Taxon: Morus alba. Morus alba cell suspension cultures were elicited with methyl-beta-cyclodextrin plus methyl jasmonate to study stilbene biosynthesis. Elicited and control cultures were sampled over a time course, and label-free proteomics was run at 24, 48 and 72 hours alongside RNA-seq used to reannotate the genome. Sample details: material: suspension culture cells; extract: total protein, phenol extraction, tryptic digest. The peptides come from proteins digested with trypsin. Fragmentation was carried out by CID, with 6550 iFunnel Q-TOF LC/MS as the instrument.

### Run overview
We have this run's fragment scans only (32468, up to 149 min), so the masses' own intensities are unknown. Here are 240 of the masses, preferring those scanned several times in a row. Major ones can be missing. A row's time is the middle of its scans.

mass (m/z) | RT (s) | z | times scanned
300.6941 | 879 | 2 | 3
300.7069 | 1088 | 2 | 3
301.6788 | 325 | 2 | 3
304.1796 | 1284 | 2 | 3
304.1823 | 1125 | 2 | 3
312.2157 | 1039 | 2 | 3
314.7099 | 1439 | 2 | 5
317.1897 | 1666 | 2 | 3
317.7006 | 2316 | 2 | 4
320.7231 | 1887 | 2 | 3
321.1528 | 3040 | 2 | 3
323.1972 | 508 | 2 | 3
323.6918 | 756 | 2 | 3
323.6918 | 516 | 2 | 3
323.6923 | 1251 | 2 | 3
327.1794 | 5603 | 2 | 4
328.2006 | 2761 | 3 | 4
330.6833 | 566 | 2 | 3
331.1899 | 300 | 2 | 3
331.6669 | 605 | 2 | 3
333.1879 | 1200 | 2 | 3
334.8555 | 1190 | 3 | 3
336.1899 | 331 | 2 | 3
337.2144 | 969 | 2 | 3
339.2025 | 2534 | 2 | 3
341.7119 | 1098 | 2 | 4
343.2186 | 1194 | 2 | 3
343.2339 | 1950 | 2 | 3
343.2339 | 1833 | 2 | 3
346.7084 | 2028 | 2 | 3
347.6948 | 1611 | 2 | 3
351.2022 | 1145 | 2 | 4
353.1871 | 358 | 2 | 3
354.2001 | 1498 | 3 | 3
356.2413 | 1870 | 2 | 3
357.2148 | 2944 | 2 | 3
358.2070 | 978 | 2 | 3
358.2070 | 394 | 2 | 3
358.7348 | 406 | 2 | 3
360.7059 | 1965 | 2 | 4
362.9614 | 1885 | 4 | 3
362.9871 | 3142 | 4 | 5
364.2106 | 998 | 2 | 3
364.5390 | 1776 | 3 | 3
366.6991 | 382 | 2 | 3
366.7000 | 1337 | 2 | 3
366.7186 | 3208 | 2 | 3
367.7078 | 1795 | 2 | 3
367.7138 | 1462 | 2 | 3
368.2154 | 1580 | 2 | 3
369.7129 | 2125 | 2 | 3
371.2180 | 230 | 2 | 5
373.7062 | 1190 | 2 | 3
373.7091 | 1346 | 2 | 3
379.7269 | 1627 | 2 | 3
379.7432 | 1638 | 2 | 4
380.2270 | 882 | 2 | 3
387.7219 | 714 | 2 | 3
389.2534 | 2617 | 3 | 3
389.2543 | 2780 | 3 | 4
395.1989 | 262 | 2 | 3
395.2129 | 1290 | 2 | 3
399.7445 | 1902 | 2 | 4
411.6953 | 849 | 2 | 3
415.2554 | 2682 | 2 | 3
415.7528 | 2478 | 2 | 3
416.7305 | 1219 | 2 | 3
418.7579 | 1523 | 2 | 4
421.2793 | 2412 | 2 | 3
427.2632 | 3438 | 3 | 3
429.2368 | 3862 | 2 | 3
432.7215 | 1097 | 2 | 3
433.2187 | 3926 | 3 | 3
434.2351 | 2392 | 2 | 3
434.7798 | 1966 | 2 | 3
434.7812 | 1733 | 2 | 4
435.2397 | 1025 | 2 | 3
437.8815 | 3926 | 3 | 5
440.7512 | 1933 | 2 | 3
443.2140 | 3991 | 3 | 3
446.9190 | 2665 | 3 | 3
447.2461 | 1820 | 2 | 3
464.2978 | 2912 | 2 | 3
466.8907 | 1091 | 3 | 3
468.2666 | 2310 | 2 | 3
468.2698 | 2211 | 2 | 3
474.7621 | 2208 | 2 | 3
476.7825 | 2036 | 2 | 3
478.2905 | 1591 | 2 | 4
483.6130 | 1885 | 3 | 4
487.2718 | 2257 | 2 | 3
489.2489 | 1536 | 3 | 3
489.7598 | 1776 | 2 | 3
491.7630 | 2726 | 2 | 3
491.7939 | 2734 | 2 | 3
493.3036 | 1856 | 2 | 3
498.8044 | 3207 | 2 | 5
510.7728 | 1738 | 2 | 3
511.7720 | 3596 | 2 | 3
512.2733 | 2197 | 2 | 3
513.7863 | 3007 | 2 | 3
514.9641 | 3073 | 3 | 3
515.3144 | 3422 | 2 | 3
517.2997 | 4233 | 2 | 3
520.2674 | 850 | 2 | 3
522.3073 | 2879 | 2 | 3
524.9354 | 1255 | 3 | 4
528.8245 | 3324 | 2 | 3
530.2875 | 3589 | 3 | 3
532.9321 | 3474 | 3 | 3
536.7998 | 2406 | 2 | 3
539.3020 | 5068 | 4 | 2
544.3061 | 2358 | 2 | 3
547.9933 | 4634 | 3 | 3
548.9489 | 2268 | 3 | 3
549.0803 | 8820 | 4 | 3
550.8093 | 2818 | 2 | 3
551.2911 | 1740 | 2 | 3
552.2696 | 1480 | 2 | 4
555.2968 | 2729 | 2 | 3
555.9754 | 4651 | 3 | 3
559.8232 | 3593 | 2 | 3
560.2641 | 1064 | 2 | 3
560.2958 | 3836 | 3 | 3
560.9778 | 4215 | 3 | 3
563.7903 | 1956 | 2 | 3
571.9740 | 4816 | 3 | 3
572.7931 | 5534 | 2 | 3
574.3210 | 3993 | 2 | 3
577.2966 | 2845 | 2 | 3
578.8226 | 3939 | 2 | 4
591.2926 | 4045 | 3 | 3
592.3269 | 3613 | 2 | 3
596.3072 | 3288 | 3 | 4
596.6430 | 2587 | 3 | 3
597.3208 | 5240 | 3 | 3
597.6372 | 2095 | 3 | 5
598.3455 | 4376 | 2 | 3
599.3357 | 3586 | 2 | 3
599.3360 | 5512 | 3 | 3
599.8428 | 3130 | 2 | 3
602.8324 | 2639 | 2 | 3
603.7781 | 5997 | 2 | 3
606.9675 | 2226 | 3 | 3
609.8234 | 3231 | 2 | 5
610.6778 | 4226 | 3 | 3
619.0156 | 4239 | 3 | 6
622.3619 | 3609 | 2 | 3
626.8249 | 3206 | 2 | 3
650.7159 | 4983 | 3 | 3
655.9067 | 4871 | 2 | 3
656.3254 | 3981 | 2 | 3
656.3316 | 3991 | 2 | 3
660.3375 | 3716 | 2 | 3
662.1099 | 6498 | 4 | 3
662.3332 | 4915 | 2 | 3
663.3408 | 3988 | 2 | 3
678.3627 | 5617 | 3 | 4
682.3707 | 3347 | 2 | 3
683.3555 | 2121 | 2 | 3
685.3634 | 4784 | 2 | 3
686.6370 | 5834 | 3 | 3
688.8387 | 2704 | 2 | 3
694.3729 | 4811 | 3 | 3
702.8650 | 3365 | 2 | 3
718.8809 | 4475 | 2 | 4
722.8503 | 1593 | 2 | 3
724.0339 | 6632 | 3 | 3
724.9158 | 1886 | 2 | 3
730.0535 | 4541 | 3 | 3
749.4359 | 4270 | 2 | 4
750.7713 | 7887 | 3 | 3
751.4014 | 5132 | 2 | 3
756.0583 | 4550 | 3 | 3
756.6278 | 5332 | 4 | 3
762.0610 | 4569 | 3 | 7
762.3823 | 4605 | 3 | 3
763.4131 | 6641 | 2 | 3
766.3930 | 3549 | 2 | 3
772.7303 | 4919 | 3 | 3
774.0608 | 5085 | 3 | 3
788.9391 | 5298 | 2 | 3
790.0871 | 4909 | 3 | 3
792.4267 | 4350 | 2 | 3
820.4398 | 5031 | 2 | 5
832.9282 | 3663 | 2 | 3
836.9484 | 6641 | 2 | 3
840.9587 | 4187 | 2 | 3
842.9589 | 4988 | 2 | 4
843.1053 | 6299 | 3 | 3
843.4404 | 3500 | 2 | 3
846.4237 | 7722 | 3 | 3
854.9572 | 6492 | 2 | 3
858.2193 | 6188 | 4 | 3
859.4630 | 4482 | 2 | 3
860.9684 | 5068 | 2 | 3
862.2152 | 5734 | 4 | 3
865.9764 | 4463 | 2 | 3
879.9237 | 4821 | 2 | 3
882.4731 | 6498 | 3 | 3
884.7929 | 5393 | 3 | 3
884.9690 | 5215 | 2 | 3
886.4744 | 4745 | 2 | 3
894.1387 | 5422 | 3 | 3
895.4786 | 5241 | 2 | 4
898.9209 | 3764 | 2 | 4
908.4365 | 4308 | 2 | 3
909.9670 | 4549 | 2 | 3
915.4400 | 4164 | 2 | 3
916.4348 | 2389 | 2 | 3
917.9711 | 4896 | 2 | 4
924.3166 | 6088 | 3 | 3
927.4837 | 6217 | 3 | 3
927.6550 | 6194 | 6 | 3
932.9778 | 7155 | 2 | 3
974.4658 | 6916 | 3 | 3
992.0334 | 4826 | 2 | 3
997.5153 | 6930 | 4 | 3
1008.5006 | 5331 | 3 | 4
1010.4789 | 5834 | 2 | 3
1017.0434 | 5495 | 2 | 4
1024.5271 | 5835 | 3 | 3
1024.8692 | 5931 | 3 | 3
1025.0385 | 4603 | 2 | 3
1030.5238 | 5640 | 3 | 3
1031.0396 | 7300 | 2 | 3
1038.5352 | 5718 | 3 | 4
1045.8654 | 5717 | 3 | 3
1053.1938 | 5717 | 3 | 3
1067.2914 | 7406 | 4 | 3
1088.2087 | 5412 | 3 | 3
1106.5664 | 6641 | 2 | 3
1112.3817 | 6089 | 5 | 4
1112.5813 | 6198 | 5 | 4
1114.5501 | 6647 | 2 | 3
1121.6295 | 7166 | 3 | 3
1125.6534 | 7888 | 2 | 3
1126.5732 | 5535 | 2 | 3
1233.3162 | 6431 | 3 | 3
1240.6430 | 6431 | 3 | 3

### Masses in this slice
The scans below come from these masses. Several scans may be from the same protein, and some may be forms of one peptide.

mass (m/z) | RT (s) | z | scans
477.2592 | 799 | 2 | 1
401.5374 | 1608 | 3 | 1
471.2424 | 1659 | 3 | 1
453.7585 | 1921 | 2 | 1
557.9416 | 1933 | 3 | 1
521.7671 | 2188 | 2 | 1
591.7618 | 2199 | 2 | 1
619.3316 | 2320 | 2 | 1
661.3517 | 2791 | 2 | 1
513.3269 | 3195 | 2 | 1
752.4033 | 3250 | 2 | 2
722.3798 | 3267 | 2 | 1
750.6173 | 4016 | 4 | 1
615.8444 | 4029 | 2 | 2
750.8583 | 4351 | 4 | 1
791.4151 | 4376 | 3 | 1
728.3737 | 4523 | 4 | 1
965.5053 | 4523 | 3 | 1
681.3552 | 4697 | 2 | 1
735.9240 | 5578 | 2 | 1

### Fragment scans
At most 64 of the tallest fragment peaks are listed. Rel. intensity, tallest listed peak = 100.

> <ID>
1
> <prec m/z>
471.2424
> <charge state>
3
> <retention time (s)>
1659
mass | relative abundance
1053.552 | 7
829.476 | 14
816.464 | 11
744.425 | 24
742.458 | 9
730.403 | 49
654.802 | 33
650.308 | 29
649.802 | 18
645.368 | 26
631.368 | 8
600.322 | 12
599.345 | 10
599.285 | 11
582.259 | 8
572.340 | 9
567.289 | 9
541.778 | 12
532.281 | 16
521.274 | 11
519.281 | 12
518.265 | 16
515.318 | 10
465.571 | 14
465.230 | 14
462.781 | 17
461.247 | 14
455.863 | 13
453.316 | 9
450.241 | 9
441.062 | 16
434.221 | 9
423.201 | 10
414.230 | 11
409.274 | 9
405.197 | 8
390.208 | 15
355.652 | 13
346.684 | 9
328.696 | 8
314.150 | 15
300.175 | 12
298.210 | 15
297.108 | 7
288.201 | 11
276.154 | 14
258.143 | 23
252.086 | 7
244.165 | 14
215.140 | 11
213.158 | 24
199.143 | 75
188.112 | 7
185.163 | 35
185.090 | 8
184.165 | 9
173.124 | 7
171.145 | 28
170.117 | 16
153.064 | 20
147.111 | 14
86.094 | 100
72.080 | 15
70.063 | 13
Identified fragments:
147.111: y(1)
276.154: y(2)
405.197: y(3)
631.368: y(5)
541.778: y(9)^2+
599.285: y(10)^2+
649.802: y(11)^2+
215.140: b(2)
258.143: y(2)-H2O
465.230: precursor-H2O^3+
465.571: precursor-NH3^3+
298.210: internal AIL
86.094: imm L/I
650.308: y(11)^2+ 13C
ID: LTDEHNAILEEK (confident)
From: Nuclear matrix constituent protein 1-like protein (L484_009144, W9R5Q2, Morus notabilis)

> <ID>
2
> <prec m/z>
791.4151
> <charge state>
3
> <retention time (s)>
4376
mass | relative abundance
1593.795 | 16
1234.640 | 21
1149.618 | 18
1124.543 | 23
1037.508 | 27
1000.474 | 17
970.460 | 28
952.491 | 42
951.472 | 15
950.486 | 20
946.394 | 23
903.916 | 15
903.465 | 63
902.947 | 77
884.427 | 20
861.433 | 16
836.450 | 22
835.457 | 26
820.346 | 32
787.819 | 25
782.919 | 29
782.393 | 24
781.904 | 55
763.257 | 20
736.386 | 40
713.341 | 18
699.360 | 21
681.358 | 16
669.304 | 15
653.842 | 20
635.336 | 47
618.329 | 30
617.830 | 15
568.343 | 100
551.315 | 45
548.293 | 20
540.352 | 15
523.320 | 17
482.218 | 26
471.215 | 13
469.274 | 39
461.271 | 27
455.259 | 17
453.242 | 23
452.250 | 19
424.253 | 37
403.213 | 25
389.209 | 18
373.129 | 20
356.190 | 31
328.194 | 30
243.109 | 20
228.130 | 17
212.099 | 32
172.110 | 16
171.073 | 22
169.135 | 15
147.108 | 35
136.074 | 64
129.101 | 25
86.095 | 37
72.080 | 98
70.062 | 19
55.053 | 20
Identified fragments:
461.271: y(5)
548.293: y(6)
635.336: y(7)
736.386: y(8)
835.457: y(9)
950.486: y(10)
1037.508: y(11)
1124.543: y(12)
1593.795: y(17)
902.947: y(19)^2+
952.491: y(20)^2+
243.109: b(3)
356.190: b(4)
469.274: b(5)
568.343: b(6)
1149.618: b(12)
129.101: y(1)-H2O
452.250: b(5)-NH3
551.315: b(6)-NH3
540.352: a(6)
424.253: internal IVPN
453.242: internal PNLGA
70.062: imm P
72.080: imm V
86.095: imm L/I
ID: AGNLIVPNLGAEVSSDVTSSSGAVK (confident)
From: Proteasomal ubiquitin receptor ADRM1 (L484_008205, W9RVF6, Morus notabilis)

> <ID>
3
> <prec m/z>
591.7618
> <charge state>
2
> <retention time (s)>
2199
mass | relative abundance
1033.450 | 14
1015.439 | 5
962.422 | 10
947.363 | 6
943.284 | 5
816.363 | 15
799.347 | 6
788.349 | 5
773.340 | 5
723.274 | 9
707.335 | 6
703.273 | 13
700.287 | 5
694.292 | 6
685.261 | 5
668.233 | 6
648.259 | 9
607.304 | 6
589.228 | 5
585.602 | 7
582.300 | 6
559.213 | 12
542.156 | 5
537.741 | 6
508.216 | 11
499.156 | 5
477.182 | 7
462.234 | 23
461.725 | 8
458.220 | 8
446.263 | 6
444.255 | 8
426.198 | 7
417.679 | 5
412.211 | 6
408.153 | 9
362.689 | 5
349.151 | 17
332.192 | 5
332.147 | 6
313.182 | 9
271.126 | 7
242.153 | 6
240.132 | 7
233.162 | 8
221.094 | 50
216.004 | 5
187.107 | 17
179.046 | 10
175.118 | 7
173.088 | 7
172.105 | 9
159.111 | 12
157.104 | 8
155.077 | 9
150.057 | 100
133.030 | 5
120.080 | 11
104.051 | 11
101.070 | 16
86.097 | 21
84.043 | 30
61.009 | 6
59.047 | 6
Identified fragments:
150.057: y(1)
221.094: y(2)
349.151: y(3)
462.234: y(4)
707.335: y(7)
187.107: b(2)
962.422: b(9)
1033.450: b(10)
559.213: b(5)-H2O
703.273: b(7)-H2O
1015.439: b(10)-H2O
159.111: a(2)
313.182: internal IQA
84.043: imm E-H2O
86.097: imm L/I
101.070: imm Q
104.051: imm M
ID: SVEC(cam)TGSIQAM (confident)
From: Alcohol dehydrogenase 1 (L484_000865, W9SL73, Morus notabilis)

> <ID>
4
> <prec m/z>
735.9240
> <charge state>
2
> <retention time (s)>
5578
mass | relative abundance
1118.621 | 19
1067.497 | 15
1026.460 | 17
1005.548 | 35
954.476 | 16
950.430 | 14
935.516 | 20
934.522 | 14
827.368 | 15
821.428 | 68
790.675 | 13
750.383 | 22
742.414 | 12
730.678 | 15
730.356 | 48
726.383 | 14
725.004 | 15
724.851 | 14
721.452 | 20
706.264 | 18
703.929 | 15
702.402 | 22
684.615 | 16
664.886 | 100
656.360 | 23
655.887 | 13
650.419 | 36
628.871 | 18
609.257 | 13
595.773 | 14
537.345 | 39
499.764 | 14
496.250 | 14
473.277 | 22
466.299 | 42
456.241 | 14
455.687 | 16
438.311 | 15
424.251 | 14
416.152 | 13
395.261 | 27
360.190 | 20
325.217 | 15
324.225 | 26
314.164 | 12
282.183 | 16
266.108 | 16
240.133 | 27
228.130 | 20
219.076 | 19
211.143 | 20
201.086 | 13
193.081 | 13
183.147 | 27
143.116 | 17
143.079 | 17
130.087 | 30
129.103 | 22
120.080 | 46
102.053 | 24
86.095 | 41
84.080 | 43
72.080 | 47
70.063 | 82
Identified fragments:
360.190: y(3)
473.277: y(4)
750.383: y(6)
821.428: y(7)
934.522: y(8)
1005.548: y(9)
1118.621: y(10)
664.886: y(12)^2+
143.079: b(2)
240.133: b(3)
466.299: b(5)
537.345: b(6)
650.419: b(7)
721.452: b(8)
656.360: y(12)-NH3^2+
324.225: internal PLI
395.261: internal APLI
70.063: imm P
86.095: imm L/I
ID: AAPLIALANYIANR (confident)
From: Geranyl diphosphate synthase (A0A0M4KPB5, Morus alba)

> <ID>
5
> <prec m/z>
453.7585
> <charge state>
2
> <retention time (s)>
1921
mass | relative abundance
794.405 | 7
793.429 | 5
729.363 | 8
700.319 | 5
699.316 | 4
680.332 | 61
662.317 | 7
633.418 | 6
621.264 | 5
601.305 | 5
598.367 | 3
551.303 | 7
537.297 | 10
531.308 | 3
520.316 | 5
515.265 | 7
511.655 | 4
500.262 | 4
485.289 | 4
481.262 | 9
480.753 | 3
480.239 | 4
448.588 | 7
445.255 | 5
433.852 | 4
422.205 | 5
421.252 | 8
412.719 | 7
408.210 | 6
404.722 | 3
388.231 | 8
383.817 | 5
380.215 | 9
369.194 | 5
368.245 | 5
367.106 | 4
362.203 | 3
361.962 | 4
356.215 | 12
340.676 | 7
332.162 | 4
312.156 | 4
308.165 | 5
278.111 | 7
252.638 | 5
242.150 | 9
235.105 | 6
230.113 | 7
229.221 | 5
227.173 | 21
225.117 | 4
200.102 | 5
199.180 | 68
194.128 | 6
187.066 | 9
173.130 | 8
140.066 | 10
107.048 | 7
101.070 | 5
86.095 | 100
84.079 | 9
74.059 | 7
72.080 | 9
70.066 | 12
Identified fragments:
388.231: y(3)
551.303: y(4)
680.332: y(5)
340.676: y(5)^2+
793.429: y(6)
227.173: b(2)
356.215: b(3)
662.317: y(5)-H2O
332.162: y(5)-NH3^2+
199.180: a(2)
72.080: imm V
86.095: imm L/I
ID: LIEYNVR (leaning)
From: phosphoribosylamine--glycine ligase (L484_002332, W9R8C0, Morus notabilis), if the peptide is right

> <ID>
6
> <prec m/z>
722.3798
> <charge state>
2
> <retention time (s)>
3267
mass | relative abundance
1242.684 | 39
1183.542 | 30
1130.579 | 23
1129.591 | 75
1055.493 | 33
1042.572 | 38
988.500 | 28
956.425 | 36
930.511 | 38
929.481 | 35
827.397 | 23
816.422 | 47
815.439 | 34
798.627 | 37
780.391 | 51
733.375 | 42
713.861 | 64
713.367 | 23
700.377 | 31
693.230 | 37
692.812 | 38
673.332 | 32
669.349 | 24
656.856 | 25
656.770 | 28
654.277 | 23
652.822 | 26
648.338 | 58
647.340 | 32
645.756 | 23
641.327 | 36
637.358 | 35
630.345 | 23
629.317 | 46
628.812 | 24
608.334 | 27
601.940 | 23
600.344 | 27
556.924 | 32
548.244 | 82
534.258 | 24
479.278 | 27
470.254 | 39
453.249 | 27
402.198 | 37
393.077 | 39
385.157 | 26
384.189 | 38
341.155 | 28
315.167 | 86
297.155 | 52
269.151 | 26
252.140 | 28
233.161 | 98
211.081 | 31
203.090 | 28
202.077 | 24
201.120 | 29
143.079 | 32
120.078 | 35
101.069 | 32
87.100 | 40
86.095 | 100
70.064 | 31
Identified fragments:
815.439: y(8)
929.481: y(9)
1042.572: y(10)
1129.591: y(11)
1242.684: y(12)
315.167: b(3)
402.198: b(4)
297.155: b(3)-H2O
384.189: b(4)-H2O
713.861: precursor-NH3^2+
86.095: imm L/I
ID: NSLSLNGQLDIGGR (fairly confident)
From: RNA-binding protein 39 (L484_008358, W9S5F8, Morus notabilis)

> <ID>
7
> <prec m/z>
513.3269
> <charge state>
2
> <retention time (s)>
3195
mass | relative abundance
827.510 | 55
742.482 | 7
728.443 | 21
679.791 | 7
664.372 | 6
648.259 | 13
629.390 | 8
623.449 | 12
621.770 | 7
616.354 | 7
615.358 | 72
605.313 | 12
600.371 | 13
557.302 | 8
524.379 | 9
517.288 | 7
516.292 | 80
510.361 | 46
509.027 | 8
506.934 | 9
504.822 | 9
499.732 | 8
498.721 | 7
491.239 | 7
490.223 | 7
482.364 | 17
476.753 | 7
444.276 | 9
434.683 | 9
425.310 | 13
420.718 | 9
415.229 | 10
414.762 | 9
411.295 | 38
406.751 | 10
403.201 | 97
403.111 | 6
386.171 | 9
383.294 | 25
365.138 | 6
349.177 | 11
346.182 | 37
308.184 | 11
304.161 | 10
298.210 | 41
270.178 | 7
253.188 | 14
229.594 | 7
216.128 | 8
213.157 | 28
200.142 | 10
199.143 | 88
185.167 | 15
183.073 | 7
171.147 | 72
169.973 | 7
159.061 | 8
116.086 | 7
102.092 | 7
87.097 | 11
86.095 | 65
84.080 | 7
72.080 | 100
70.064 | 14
Identified fragments:
346.182: y(4)
403.201: y(5)
516.292: y(6)
615.358: y(7)
308.184: y(7)^2+
728.443: y(8)
827.510: y(9)
199.143: b(2)
298.210: b(3)
411.295: b(4)
510.361: b(5)
623.449: b(6)
171.147: a(2)
504.822: precursor-NH3^2+
213.157: internal VL
270.178: internal VIG
425.310: internal VLVI
72.080: imm V
86.095: imm L/I
87.097: imm L/I 13C
ID: VVVLVIGGGGR (confident)
From: phosphoribosylamine--glycine ligase (L484_002332, W9R8C0, Morus notabilis)

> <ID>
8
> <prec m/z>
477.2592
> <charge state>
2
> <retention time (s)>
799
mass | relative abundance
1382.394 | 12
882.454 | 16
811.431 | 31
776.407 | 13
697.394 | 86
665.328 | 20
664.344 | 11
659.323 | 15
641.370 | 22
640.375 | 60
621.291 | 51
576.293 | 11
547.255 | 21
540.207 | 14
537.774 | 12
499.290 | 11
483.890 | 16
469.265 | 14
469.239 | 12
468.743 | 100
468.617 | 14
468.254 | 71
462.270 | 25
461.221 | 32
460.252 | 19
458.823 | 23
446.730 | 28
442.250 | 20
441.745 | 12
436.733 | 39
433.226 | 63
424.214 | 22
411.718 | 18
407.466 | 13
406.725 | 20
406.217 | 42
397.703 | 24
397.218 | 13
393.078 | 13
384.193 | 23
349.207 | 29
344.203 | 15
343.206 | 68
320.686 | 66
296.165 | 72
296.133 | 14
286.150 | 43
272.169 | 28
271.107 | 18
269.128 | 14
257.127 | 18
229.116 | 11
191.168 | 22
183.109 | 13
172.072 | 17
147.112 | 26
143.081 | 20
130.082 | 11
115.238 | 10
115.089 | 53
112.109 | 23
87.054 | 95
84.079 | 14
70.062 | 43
Identified fragments:
272.169: y(2)
343.206: y(3)
640.375: y(6)
320.686: y(6)^2+
697.394: y(7)
349.207: y(7)^2+
811.431: y(8)
406.217: y(8)^2+
441.745: y(9)^2+
143.081: b(2)
257.127: b(3)
397.218: y(8)-H2O^2+
397.703: y(8)-NH3^2+
433.226: y(9)-NH3^2+
296.133: b(4)-H2O
664.344: b(8)-H2O
665.328: b(8)-NH3
115.089: a(2)
468.254: precursor-H2O^2+
468.743: precursor-NH3^2+
172.072: internal NG
70.062: imm P
87.054: imm N
ID: AANGPTVAPR (fairly confident)
From: WD-40 repeat-containing protein MSI4 (L484_027277, W9QS57, Morus notabilis)

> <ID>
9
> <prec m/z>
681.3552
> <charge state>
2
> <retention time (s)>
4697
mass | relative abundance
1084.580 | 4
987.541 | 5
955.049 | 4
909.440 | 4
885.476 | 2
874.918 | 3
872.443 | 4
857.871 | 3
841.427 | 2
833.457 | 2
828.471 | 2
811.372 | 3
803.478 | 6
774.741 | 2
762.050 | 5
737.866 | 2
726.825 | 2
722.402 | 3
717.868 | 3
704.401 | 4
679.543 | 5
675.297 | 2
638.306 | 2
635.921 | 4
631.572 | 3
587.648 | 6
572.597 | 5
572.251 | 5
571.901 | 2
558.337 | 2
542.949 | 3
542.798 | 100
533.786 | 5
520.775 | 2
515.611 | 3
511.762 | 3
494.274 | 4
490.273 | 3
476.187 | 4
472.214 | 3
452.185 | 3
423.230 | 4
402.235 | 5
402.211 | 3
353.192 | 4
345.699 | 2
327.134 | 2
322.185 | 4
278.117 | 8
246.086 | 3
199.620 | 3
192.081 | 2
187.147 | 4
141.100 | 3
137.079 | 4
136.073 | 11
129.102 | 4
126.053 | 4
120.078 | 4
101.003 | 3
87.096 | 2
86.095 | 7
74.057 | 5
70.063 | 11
Identified fragments:
322.185: y(2)
490.273: y(4)
704.401: y(6)
987.541: y(8)
494.274: y(8)^2+
1084.580: y(9)
542.798: y(9)^2+
278.117: b(2)
472.214: b(4)
872.443: b(7)
533.786: y(9)-H2O^2+
70.063: imm P
86.095: imm L/I
136.073: imm Y
ID: YNPPWTLPAFR (confident)
From: Heme-binding-like protein (L484_023627, W9RGH7, Morus notabilis)

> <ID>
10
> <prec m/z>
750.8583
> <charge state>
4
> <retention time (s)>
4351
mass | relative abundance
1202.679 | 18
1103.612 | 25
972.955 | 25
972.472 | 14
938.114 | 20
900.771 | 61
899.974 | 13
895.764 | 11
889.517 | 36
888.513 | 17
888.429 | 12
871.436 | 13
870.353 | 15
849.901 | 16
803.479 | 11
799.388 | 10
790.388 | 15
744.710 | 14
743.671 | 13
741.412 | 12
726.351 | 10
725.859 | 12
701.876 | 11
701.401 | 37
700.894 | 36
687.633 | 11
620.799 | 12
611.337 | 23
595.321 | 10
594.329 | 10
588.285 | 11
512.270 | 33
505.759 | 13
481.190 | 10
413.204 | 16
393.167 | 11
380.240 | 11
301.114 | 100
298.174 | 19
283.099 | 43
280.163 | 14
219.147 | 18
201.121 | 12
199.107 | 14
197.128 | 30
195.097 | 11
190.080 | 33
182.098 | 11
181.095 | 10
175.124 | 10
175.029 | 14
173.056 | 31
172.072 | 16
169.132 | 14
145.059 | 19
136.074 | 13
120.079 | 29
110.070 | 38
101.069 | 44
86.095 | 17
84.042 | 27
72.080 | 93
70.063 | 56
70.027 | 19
Identified fragments:
871.436: y(8)
725.859: y(13)^2+
799.388: y(14)^2+
849.901: y(15)^2+
972.472: y(18)^2+
900.771: y(24)^3+
173.056: b(2)
301.114: b(3)
201.121: y(2)-NH3
790.388: y(14)-H2O^2+
283.099: b(3)-H2O
145.059: a(2)
481.190: internal SEYT
70.063: imm P
72.080: imm V
86.095: imm L/I
110.070: imm H
120.079: imm F
136.074: imm Y
ID: N(deam)GQPIYHFVGTSTFSEYTVVHTGC(cam)VAK (tentative); or NGQ(deam)PIYHFVGTSTFSEYTVVHTGC(cam)VAK (doubtful)
The site of the modification is ambiguous.
From: a variant or close relative of Alcohol dehydrogenase 1 (L484_000865, W9SL73, Morus notabilis), if the peptide is right

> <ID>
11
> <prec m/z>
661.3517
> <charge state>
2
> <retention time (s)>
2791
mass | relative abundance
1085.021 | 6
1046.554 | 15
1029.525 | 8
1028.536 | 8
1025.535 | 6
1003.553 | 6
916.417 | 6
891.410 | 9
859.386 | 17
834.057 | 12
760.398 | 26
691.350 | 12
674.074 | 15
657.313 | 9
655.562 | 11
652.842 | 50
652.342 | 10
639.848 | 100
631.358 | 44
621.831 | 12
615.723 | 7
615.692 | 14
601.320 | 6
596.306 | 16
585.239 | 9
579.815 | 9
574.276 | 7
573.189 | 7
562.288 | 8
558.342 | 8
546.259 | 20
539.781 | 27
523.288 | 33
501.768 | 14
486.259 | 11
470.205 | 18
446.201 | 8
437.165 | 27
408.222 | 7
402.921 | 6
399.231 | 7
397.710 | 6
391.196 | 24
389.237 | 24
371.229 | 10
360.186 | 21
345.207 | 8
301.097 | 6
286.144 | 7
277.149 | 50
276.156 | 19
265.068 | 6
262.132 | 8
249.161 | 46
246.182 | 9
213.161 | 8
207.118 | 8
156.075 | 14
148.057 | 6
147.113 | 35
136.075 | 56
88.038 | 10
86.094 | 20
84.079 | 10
Identified fragments:
147.113: y(1)
276.156: y(2)
389.237: y(3)
631.358: y(5)
760.398: y(6)
523.288: y(8)^2+
579.815: y(9)^2+
391.196: b(3)
562.288: b(4)
691.350: b(5)
1046.554: b(8)
371.229: y(3)-H2O
1028.536: b(8)-H2O
1029.525: b(8)-NH3
249.161: a(2)
652.342: precursor-H2O^2+
652.842: precursor-NH3^2+
399.231: internal LNK(carb)
86.094: imm L/I
136.075: imm Y
ID: YLNK(carb)ELELEK (leaning); or (carb)-YLNKELELEK (doubtful)
The site of the modification is ambiguous.
From: Alcohol dehydrogenase 1 (L484_000865, W9SL73, Morus notabilis)

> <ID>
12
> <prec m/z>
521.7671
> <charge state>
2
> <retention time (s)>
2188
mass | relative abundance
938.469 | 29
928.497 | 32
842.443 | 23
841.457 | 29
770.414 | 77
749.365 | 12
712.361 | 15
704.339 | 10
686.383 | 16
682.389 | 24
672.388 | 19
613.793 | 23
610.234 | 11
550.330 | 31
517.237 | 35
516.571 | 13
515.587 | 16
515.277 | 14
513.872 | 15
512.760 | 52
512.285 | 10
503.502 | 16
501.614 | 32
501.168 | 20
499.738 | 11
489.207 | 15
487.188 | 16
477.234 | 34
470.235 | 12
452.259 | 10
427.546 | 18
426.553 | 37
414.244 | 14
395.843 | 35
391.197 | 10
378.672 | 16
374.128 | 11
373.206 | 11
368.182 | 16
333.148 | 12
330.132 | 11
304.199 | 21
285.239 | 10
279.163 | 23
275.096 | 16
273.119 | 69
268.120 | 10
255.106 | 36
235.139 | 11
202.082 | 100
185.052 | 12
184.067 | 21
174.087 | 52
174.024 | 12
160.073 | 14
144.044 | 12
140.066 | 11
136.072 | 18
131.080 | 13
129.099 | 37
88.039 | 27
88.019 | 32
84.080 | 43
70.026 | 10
Identified fragments:
550.330: y(4)
770.414: y(6)
841.457: y(7)
928.497: y(8)
202.082: b(2)
273.119: b(3)
255.106: b(3)-H2O
174.087: a(2)
512.760: precursor-H2O^2+
391.197: internal AGYV
ID: NSAGYVYLR (confident)
From: RNA-binding protein 39 (L484_008358, W9S5F8, Morus notabilis)

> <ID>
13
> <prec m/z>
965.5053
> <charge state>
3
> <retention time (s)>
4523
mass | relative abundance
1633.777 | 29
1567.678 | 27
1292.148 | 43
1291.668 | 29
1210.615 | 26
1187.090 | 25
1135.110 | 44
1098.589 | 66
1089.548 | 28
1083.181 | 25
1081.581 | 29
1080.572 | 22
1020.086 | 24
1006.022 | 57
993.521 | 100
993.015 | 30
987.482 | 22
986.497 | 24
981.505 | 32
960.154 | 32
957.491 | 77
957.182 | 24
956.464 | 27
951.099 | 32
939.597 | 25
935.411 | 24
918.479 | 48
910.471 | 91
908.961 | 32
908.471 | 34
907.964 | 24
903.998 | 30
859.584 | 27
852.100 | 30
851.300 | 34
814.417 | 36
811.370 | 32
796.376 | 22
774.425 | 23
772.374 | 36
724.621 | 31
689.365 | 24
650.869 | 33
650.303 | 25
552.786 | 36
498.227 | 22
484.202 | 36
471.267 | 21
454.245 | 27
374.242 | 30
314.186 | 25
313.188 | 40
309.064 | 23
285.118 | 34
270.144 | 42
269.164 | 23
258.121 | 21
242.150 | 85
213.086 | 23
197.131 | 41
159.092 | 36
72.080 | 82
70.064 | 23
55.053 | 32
Identified fragments:
910.471: y(8)
1080.572: y(10)
1006.022: y(18)^2+
1098.589: y(20)^2+
1291.668: y(23)^2+
242.150: b(3)
313.188: b(4)
981.505: b(10)
907.964: b(17)^2+
957.491: b(18)^2+
993.015: b(19)^2+
796.376: y(7)-NH3
70.064: imm P
72.080: imm V
159.092: imm W
908.471: b(17)^2+ 13C
1081.581: y(10) 13C
ID: AAVAWEAGKPLVIEEVEVAPPQANEVR with a sodium ion in place of a proton (+21.982 Da); the site is not settled (tentative)
From: Alcohol dehydrogenase 1 (L484_000865, W9SL73, Morus notabilis), if the peptide is right

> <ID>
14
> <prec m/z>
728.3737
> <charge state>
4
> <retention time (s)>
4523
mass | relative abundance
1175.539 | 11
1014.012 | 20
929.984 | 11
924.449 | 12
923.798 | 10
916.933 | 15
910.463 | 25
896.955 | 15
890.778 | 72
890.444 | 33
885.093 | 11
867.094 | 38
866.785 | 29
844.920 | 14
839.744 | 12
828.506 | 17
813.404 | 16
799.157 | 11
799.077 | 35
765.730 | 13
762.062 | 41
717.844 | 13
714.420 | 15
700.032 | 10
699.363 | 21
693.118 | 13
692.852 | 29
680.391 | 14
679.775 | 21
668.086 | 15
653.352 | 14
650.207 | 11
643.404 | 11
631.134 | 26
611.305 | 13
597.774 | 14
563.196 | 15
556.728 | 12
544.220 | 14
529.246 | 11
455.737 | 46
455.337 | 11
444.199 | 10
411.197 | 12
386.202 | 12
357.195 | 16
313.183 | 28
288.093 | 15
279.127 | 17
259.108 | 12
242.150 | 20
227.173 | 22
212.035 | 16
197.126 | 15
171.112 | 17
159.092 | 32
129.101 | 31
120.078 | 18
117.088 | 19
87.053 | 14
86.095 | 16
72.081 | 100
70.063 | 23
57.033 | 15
Identified fragments:
813.404: y(7)
910.463: y(8)
455.737: y(8)^2+
1014.012: y(18)^2+
890.444: y(24)^3+
668.086: y(24)^4+
692.852: y(25)^4+
242.150: b(3)
313.183: b(4)
386.202: y(3)-NH3
411.197: internal PQAN
70.063: imm P
72.081: imm V
86.095: imm L/I
159.092: imm W
890.778: y(24)^3+ 13C
ID: AAVAWEAGKPLVIEEVEVAPPQANEVR + a calcium ion in place of two protons (+37.947 Da) (site open) (doubtful)
From: Alcohol dehydrogenase 1 (L484_000865, W9SL73, Morus notabilis), if the peptide is right

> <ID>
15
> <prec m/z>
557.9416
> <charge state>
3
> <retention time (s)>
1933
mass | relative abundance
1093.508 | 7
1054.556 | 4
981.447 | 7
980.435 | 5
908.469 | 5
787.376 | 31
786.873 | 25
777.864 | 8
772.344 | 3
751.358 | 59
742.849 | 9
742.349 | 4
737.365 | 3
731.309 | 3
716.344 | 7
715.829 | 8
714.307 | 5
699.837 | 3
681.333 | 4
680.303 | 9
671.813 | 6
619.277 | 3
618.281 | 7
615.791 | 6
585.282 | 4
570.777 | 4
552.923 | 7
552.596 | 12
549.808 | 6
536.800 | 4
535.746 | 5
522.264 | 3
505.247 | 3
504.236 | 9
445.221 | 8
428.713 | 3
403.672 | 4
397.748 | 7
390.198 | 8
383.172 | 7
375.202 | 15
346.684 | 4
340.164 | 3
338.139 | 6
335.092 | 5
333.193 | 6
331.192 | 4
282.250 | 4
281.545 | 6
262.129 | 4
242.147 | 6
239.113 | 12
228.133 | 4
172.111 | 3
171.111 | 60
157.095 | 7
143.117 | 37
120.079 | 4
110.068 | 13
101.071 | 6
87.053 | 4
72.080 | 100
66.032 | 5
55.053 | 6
Identified fragments:
375.202: y(3)
504.236: y(4)
618.281: y(5)
383.172: y(6)^2+
980.435: y(8)
1093.508: y(9)
615.791: y(10)^2+
680.303: y(11)^2+
715.829: y(12)^2+
751.358: y(13)^2+
786.873: y(14)^2+
171.111: b(2)
242.147: b(3)
346.684: b(7)^2+
390.198: b(8)^2+
671.813: y(11)-NH3^2+
742.349: y(13)-H2O^2+
742.849: y(13)-NH3^2+
777.864: y(14)-H2O^2+
445.221: b(9)-H2O^2+
143.117: a(2)
72.080: imm V
87.053: imm N
101.071: imm Q
110.068: imm H
120.079: imm F
787.376: y(14)^2+ 13C
ID: VAAAEHISQFNEEAR (confident)
From: WD-40 repeat-containing protein MSI4 (L484_027277, W9QS57, Morus notabilis)

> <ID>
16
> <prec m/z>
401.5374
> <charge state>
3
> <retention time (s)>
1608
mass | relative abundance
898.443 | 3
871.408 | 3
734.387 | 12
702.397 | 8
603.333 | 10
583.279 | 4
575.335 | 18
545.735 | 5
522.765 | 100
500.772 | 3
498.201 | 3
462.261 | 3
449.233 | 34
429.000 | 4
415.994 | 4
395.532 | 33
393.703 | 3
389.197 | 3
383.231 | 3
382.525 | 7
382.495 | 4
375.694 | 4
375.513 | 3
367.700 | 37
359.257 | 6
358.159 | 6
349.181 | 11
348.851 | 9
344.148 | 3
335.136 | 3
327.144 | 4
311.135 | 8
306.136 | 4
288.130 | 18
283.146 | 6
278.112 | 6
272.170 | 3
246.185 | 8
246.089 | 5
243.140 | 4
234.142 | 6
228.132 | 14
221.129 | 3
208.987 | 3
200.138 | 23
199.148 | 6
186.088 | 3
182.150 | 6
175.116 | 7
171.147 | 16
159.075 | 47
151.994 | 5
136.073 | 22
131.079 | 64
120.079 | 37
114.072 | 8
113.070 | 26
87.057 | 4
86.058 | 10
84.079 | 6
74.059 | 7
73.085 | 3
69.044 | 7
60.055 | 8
Identified fragments:
175.116: y(1)
272.170: y(2)
734.387: y(6)
367.700: y(6)^2+
449.233: y(7)^2+
522.765: y(8)^2+
382.525: y(9)^3+
159.075: b(2)
383.231: y(3)-NH3
288.130: b(3)-H2O
131.079: a(2)
395.532: precursor-H2O^3+
278.112: internal NY
311.135: internal FY
74.059: imm T
84.079: imm K-NH3
120.079: imm F
136.073: imm Y
ID: GTFYGNYKPR (fairly confident)
From: a variant or close relative of Alcohol dehydrogenase 1 (L484_000865, W9SL73, Morus notabilis)

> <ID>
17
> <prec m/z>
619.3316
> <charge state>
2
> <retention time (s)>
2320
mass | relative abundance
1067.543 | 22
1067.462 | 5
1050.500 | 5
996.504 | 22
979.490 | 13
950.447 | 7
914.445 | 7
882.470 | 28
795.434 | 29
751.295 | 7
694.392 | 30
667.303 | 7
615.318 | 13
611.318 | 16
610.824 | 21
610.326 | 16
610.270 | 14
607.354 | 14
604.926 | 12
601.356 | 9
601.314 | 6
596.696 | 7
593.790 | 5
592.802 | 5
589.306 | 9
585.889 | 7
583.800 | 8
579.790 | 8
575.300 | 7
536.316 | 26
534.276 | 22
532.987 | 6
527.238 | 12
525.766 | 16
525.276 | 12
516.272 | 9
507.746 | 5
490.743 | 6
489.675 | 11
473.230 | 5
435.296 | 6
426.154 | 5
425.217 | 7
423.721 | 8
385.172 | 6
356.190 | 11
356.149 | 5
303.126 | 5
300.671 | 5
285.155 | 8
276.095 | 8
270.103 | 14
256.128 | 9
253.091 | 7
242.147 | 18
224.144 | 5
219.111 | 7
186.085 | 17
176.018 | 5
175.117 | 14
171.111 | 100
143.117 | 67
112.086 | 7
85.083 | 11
Identified fragments:
175.117: y(1)
536.316: y(4)
607.354: y(5)
694.392: y(6)
795.434: y(7)
882.470: y(8)
996.504: y(9)
1067.543: y(10)
534.276: y(10)^2+
583.800: y(11)^2+
171.111: b(2)
242.147: b(3)
356.190: b(4)
950.447: b(10)
979.490: y(9)-NH3
1050.500: y(10)-NH3
525.276: y(10)-H2O^2+
525.766: y(10)-NH3^2+
575.300: y(11)-NH3^2+
425.217: b(5)-H2O
527.238: b(6)-NH3
143.117: a(2)
610.326: precursor-H2O^2+
610.824: precursor-NH3^2+
186.085: internal AN
285.155: internal VAN
303.126: internal NST
112.086: imm R-NH3
ID: AVANSTSATFLR (confident)
From: 26S proteasome regulatory subunit 4-B-like protein (L484_015161, W9SS15, Morus notabilis)

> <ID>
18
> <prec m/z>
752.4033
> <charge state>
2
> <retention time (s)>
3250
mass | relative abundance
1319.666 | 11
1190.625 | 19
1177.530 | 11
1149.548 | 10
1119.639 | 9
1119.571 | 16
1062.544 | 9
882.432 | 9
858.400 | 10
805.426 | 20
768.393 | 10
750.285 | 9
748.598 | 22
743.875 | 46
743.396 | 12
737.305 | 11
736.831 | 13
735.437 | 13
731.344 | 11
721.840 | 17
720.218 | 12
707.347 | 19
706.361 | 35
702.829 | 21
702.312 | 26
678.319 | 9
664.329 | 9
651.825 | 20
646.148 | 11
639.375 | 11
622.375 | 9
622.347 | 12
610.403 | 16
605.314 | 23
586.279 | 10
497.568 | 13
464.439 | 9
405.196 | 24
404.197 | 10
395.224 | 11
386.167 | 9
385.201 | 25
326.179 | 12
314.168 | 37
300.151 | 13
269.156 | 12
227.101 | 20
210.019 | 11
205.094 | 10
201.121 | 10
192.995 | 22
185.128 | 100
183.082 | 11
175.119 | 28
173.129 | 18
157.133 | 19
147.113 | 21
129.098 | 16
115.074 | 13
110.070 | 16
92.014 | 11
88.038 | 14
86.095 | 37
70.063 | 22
Identified fragments:
147.113: y(1)
405.196: y(3)
605.314: y(5)
706.361: y(6)
805.426: y(7)
1119.571: y(10)
1190.625: y(11)
1319.666: y(12)
185.128: b(2)
314.168: b(3)
385.201: b(4)
586.279: b(6)
651.825: y(12)-NH3^2+
157.133: a(2)
743.396: precursor-H2O^2+
743.875: precursor-NH3^2+
173.129: internal SL-CO
201.121: internal SL
386.167: internal AEAN
86.095: imm L/I
ID: LAEANSLVTSIEEK (confident)
From: Nuclear matrix constituent protein 1-like protein (L484_009144, W9R5Q2, Morus notabilis)

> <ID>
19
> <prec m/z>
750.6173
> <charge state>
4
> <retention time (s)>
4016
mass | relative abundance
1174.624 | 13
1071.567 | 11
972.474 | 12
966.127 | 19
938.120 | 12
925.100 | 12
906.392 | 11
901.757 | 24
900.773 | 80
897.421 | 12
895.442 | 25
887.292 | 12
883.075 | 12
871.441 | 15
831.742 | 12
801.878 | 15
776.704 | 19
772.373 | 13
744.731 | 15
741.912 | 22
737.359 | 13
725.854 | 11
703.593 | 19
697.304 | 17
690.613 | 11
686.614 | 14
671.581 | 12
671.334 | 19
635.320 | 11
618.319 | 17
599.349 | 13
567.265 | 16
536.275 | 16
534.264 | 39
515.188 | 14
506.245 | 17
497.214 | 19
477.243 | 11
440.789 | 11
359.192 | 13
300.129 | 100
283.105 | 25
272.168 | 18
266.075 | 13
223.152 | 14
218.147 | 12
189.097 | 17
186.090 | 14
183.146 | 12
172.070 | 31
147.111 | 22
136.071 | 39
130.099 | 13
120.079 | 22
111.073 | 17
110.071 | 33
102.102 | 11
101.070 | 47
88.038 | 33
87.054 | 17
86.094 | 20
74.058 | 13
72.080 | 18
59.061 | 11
Identified fragments:
147.111: y(1)
218.147: y(2)
477.243: y(4)
534.264: y(5)
635.320: y(6)
772.373: y(7)
871.441: y(8)
1071.567: y(10)
536.275: y(10)^2+
725.854: y(13)^2+
972.474: y(18)^2+
900.773: y(24)^3+
172.070: b(2)
300.129: b(3)
283.105: b(3)-NH3
87.054: a(1)
72.080: imm V
86.094: imm L/I
101.070: imm Q
110.071: imm H
120.079: imm F
ID: NGQPIYHFVGTSTFSEYTVVHTGC(cam)VAK (fairly confident)
From: a variant or close relative of Alcohol dehydrogenase 1 (L484_000865, W9SL73, Morus notabilis)

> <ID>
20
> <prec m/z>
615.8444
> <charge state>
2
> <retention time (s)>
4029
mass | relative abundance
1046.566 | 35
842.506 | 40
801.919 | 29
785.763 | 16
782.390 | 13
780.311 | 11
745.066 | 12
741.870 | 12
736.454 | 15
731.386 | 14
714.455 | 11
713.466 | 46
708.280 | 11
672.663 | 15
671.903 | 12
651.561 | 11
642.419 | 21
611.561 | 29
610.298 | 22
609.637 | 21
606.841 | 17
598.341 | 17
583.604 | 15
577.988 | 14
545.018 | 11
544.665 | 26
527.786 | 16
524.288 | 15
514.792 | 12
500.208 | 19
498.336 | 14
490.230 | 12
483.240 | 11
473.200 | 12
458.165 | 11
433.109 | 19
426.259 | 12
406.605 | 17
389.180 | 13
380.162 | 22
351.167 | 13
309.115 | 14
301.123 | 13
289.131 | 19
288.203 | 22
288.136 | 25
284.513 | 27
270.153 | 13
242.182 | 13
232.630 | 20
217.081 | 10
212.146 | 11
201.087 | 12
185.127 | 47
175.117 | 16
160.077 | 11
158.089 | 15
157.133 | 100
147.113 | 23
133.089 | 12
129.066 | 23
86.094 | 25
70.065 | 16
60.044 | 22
Identified fragments:
175.117: y(1)
288.203: y(2)
642.419: y(6)
713.466: y(7)
842.506: y(8)
1046.566: y(10)
185.127: b(2)
288.136: b(3)
389.180: b(4)
158.089: y(1)-NH3
514.792: y(10)-H2O^2+
500.208: b(5)-H2O
157.133: a(2)
606.841: precursor-H2O^2+
86.094: imm L/I
ID: AICTEAGLLALR (confident)
From: 26S proteasome regulatory subunit 4-B-like protein (L484_015161, W9SS15, Morus notabilis)

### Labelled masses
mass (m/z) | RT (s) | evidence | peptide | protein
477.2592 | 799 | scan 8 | AANGPTVAPR | WD-40 repeat-containing protein MSI4 (W9QS57)
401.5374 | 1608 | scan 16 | GTFYGNYKPR | a variant or close relative of Alcohol dehydrogenase 1 (W9SL73)
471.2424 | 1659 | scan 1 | LTDEHNAILEEK | Nuclear matrix constituent protein 1-like protein (W9R5Q2)
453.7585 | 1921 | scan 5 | LIEYNVR (uncertain) | phosphoribosylamine--glycine ligase (W9R8C0), if the peptide is right
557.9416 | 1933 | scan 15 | VAAAEHISQFNEEAR | WD-40 repeat-containing protein MSI4 (W9QS57)
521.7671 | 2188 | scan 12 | NSAGYVYLR | RNA-binding protein 39 (W9S5F8)
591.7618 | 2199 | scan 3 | SVEC(cam)TGSIQAM | Alcohol dehydrogenase 1 (W9SL73)
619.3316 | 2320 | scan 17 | AVANSTSATFLR | 26S proteasome regulatory subunit 4-B-like protein (W9SS15)
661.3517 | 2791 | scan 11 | YLNK(carb)ELELEK (site uncertain) | Alcohol dehydrogenase 1 (W9SL73)
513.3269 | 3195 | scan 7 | VVVLVIGGGGR | phosphoribosylamine--glycine ligase (W9R8C0)
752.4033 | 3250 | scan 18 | LAEANSLVTSIEEK | Nuclear matrix constituent protein 1-like protein (W9R5Q2)
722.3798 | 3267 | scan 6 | NSLSLNGQLDIGGR | RNA-binding protein 39 (W9S5F8)
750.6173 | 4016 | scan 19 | NGQPIYHFVGTSTFSEYTVVHTGC(cam)VAK | a variant or close relative of Alcohol dehydrogenase 1 (W9SL73)
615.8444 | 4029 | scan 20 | AICTEAGLLALR | 26S proteasome regulatory subunit 4-B-like protein (W9SS15)
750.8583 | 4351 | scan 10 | N(deam)GQPIYHFVGTSTFSEYTVVHTGC(cam)VAK (uncertain) | a variant or close relative of Alcohol dehydrogenase 1 (W9SL73), if the peptide is right
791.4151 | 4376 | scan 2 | AGNLIVPNLGAEVSSDVTSSSGAVK | Proteasomal ubiquitin receptor ADRM1 (W9RVF6)
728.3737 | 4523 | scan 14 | AAVAWEAGKPLVIEEVEVAPPQANEVR with a calcium ion in place of two protons (+37.947 Da) (unlocalised) (only a guess) | Alcohol dehydrogenase 1 (W9SL73), if the peptide is right
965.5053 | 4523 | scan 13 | AAVAWEAGKPLVIEEVEVAPPQANEVR and a sodium ion in place of a proton (+21.982 Da), position not fixed by the fragments (only a guess) | Alcohol dehydrogenase 1 (W9SL73), if the peptide is right
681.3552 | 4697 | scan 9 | YNPPWTLPAFR | Heme-binding-like protein (W9RGH7)
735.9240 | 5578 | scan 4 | AAPLIALANYIANR | Geranyl diphosphate synthase (A0A0M4KPB5)

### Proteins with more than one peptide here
- Scans 1 and 18: 2 peptides of Nuclear matrix constituent protein 1-like protein (L484_009144, W9R5Q2, Morus notabilis). These scans cover residues 181-194 and 383-394 of its 1203 residues.
- Scans 3, 11, 16 and 19: 4 peptides of Alcohol dehydrogenase 1 (L484_000865, W9SL73, Morus notabilis) or of its close relatives. Scans 10, 13 and 14 may belong here too.
- Scans 6 and 12: 2 peptides of RNA-binding protein 39 (L484_008358, W9S5F8, Morus notabilis). These scans cover residues 249-262 and 426-434 of its 811 residues.
- Scans 8 and 15: 2 peptides of WD-40 repeat-containing protein MSI4 (L484_027277, W9QS57, Morus notabilis). These scans cover residues 148-162 and 295-304 of its 527 residues.
- Scans 17 and 20: 2 peptides of 26S proteasome regulatory subunit 4-B-like protein (L484_015161, W9SS15, Morus notabilis). These scans cover residues 244-255 and 403-414 of its 446 residues.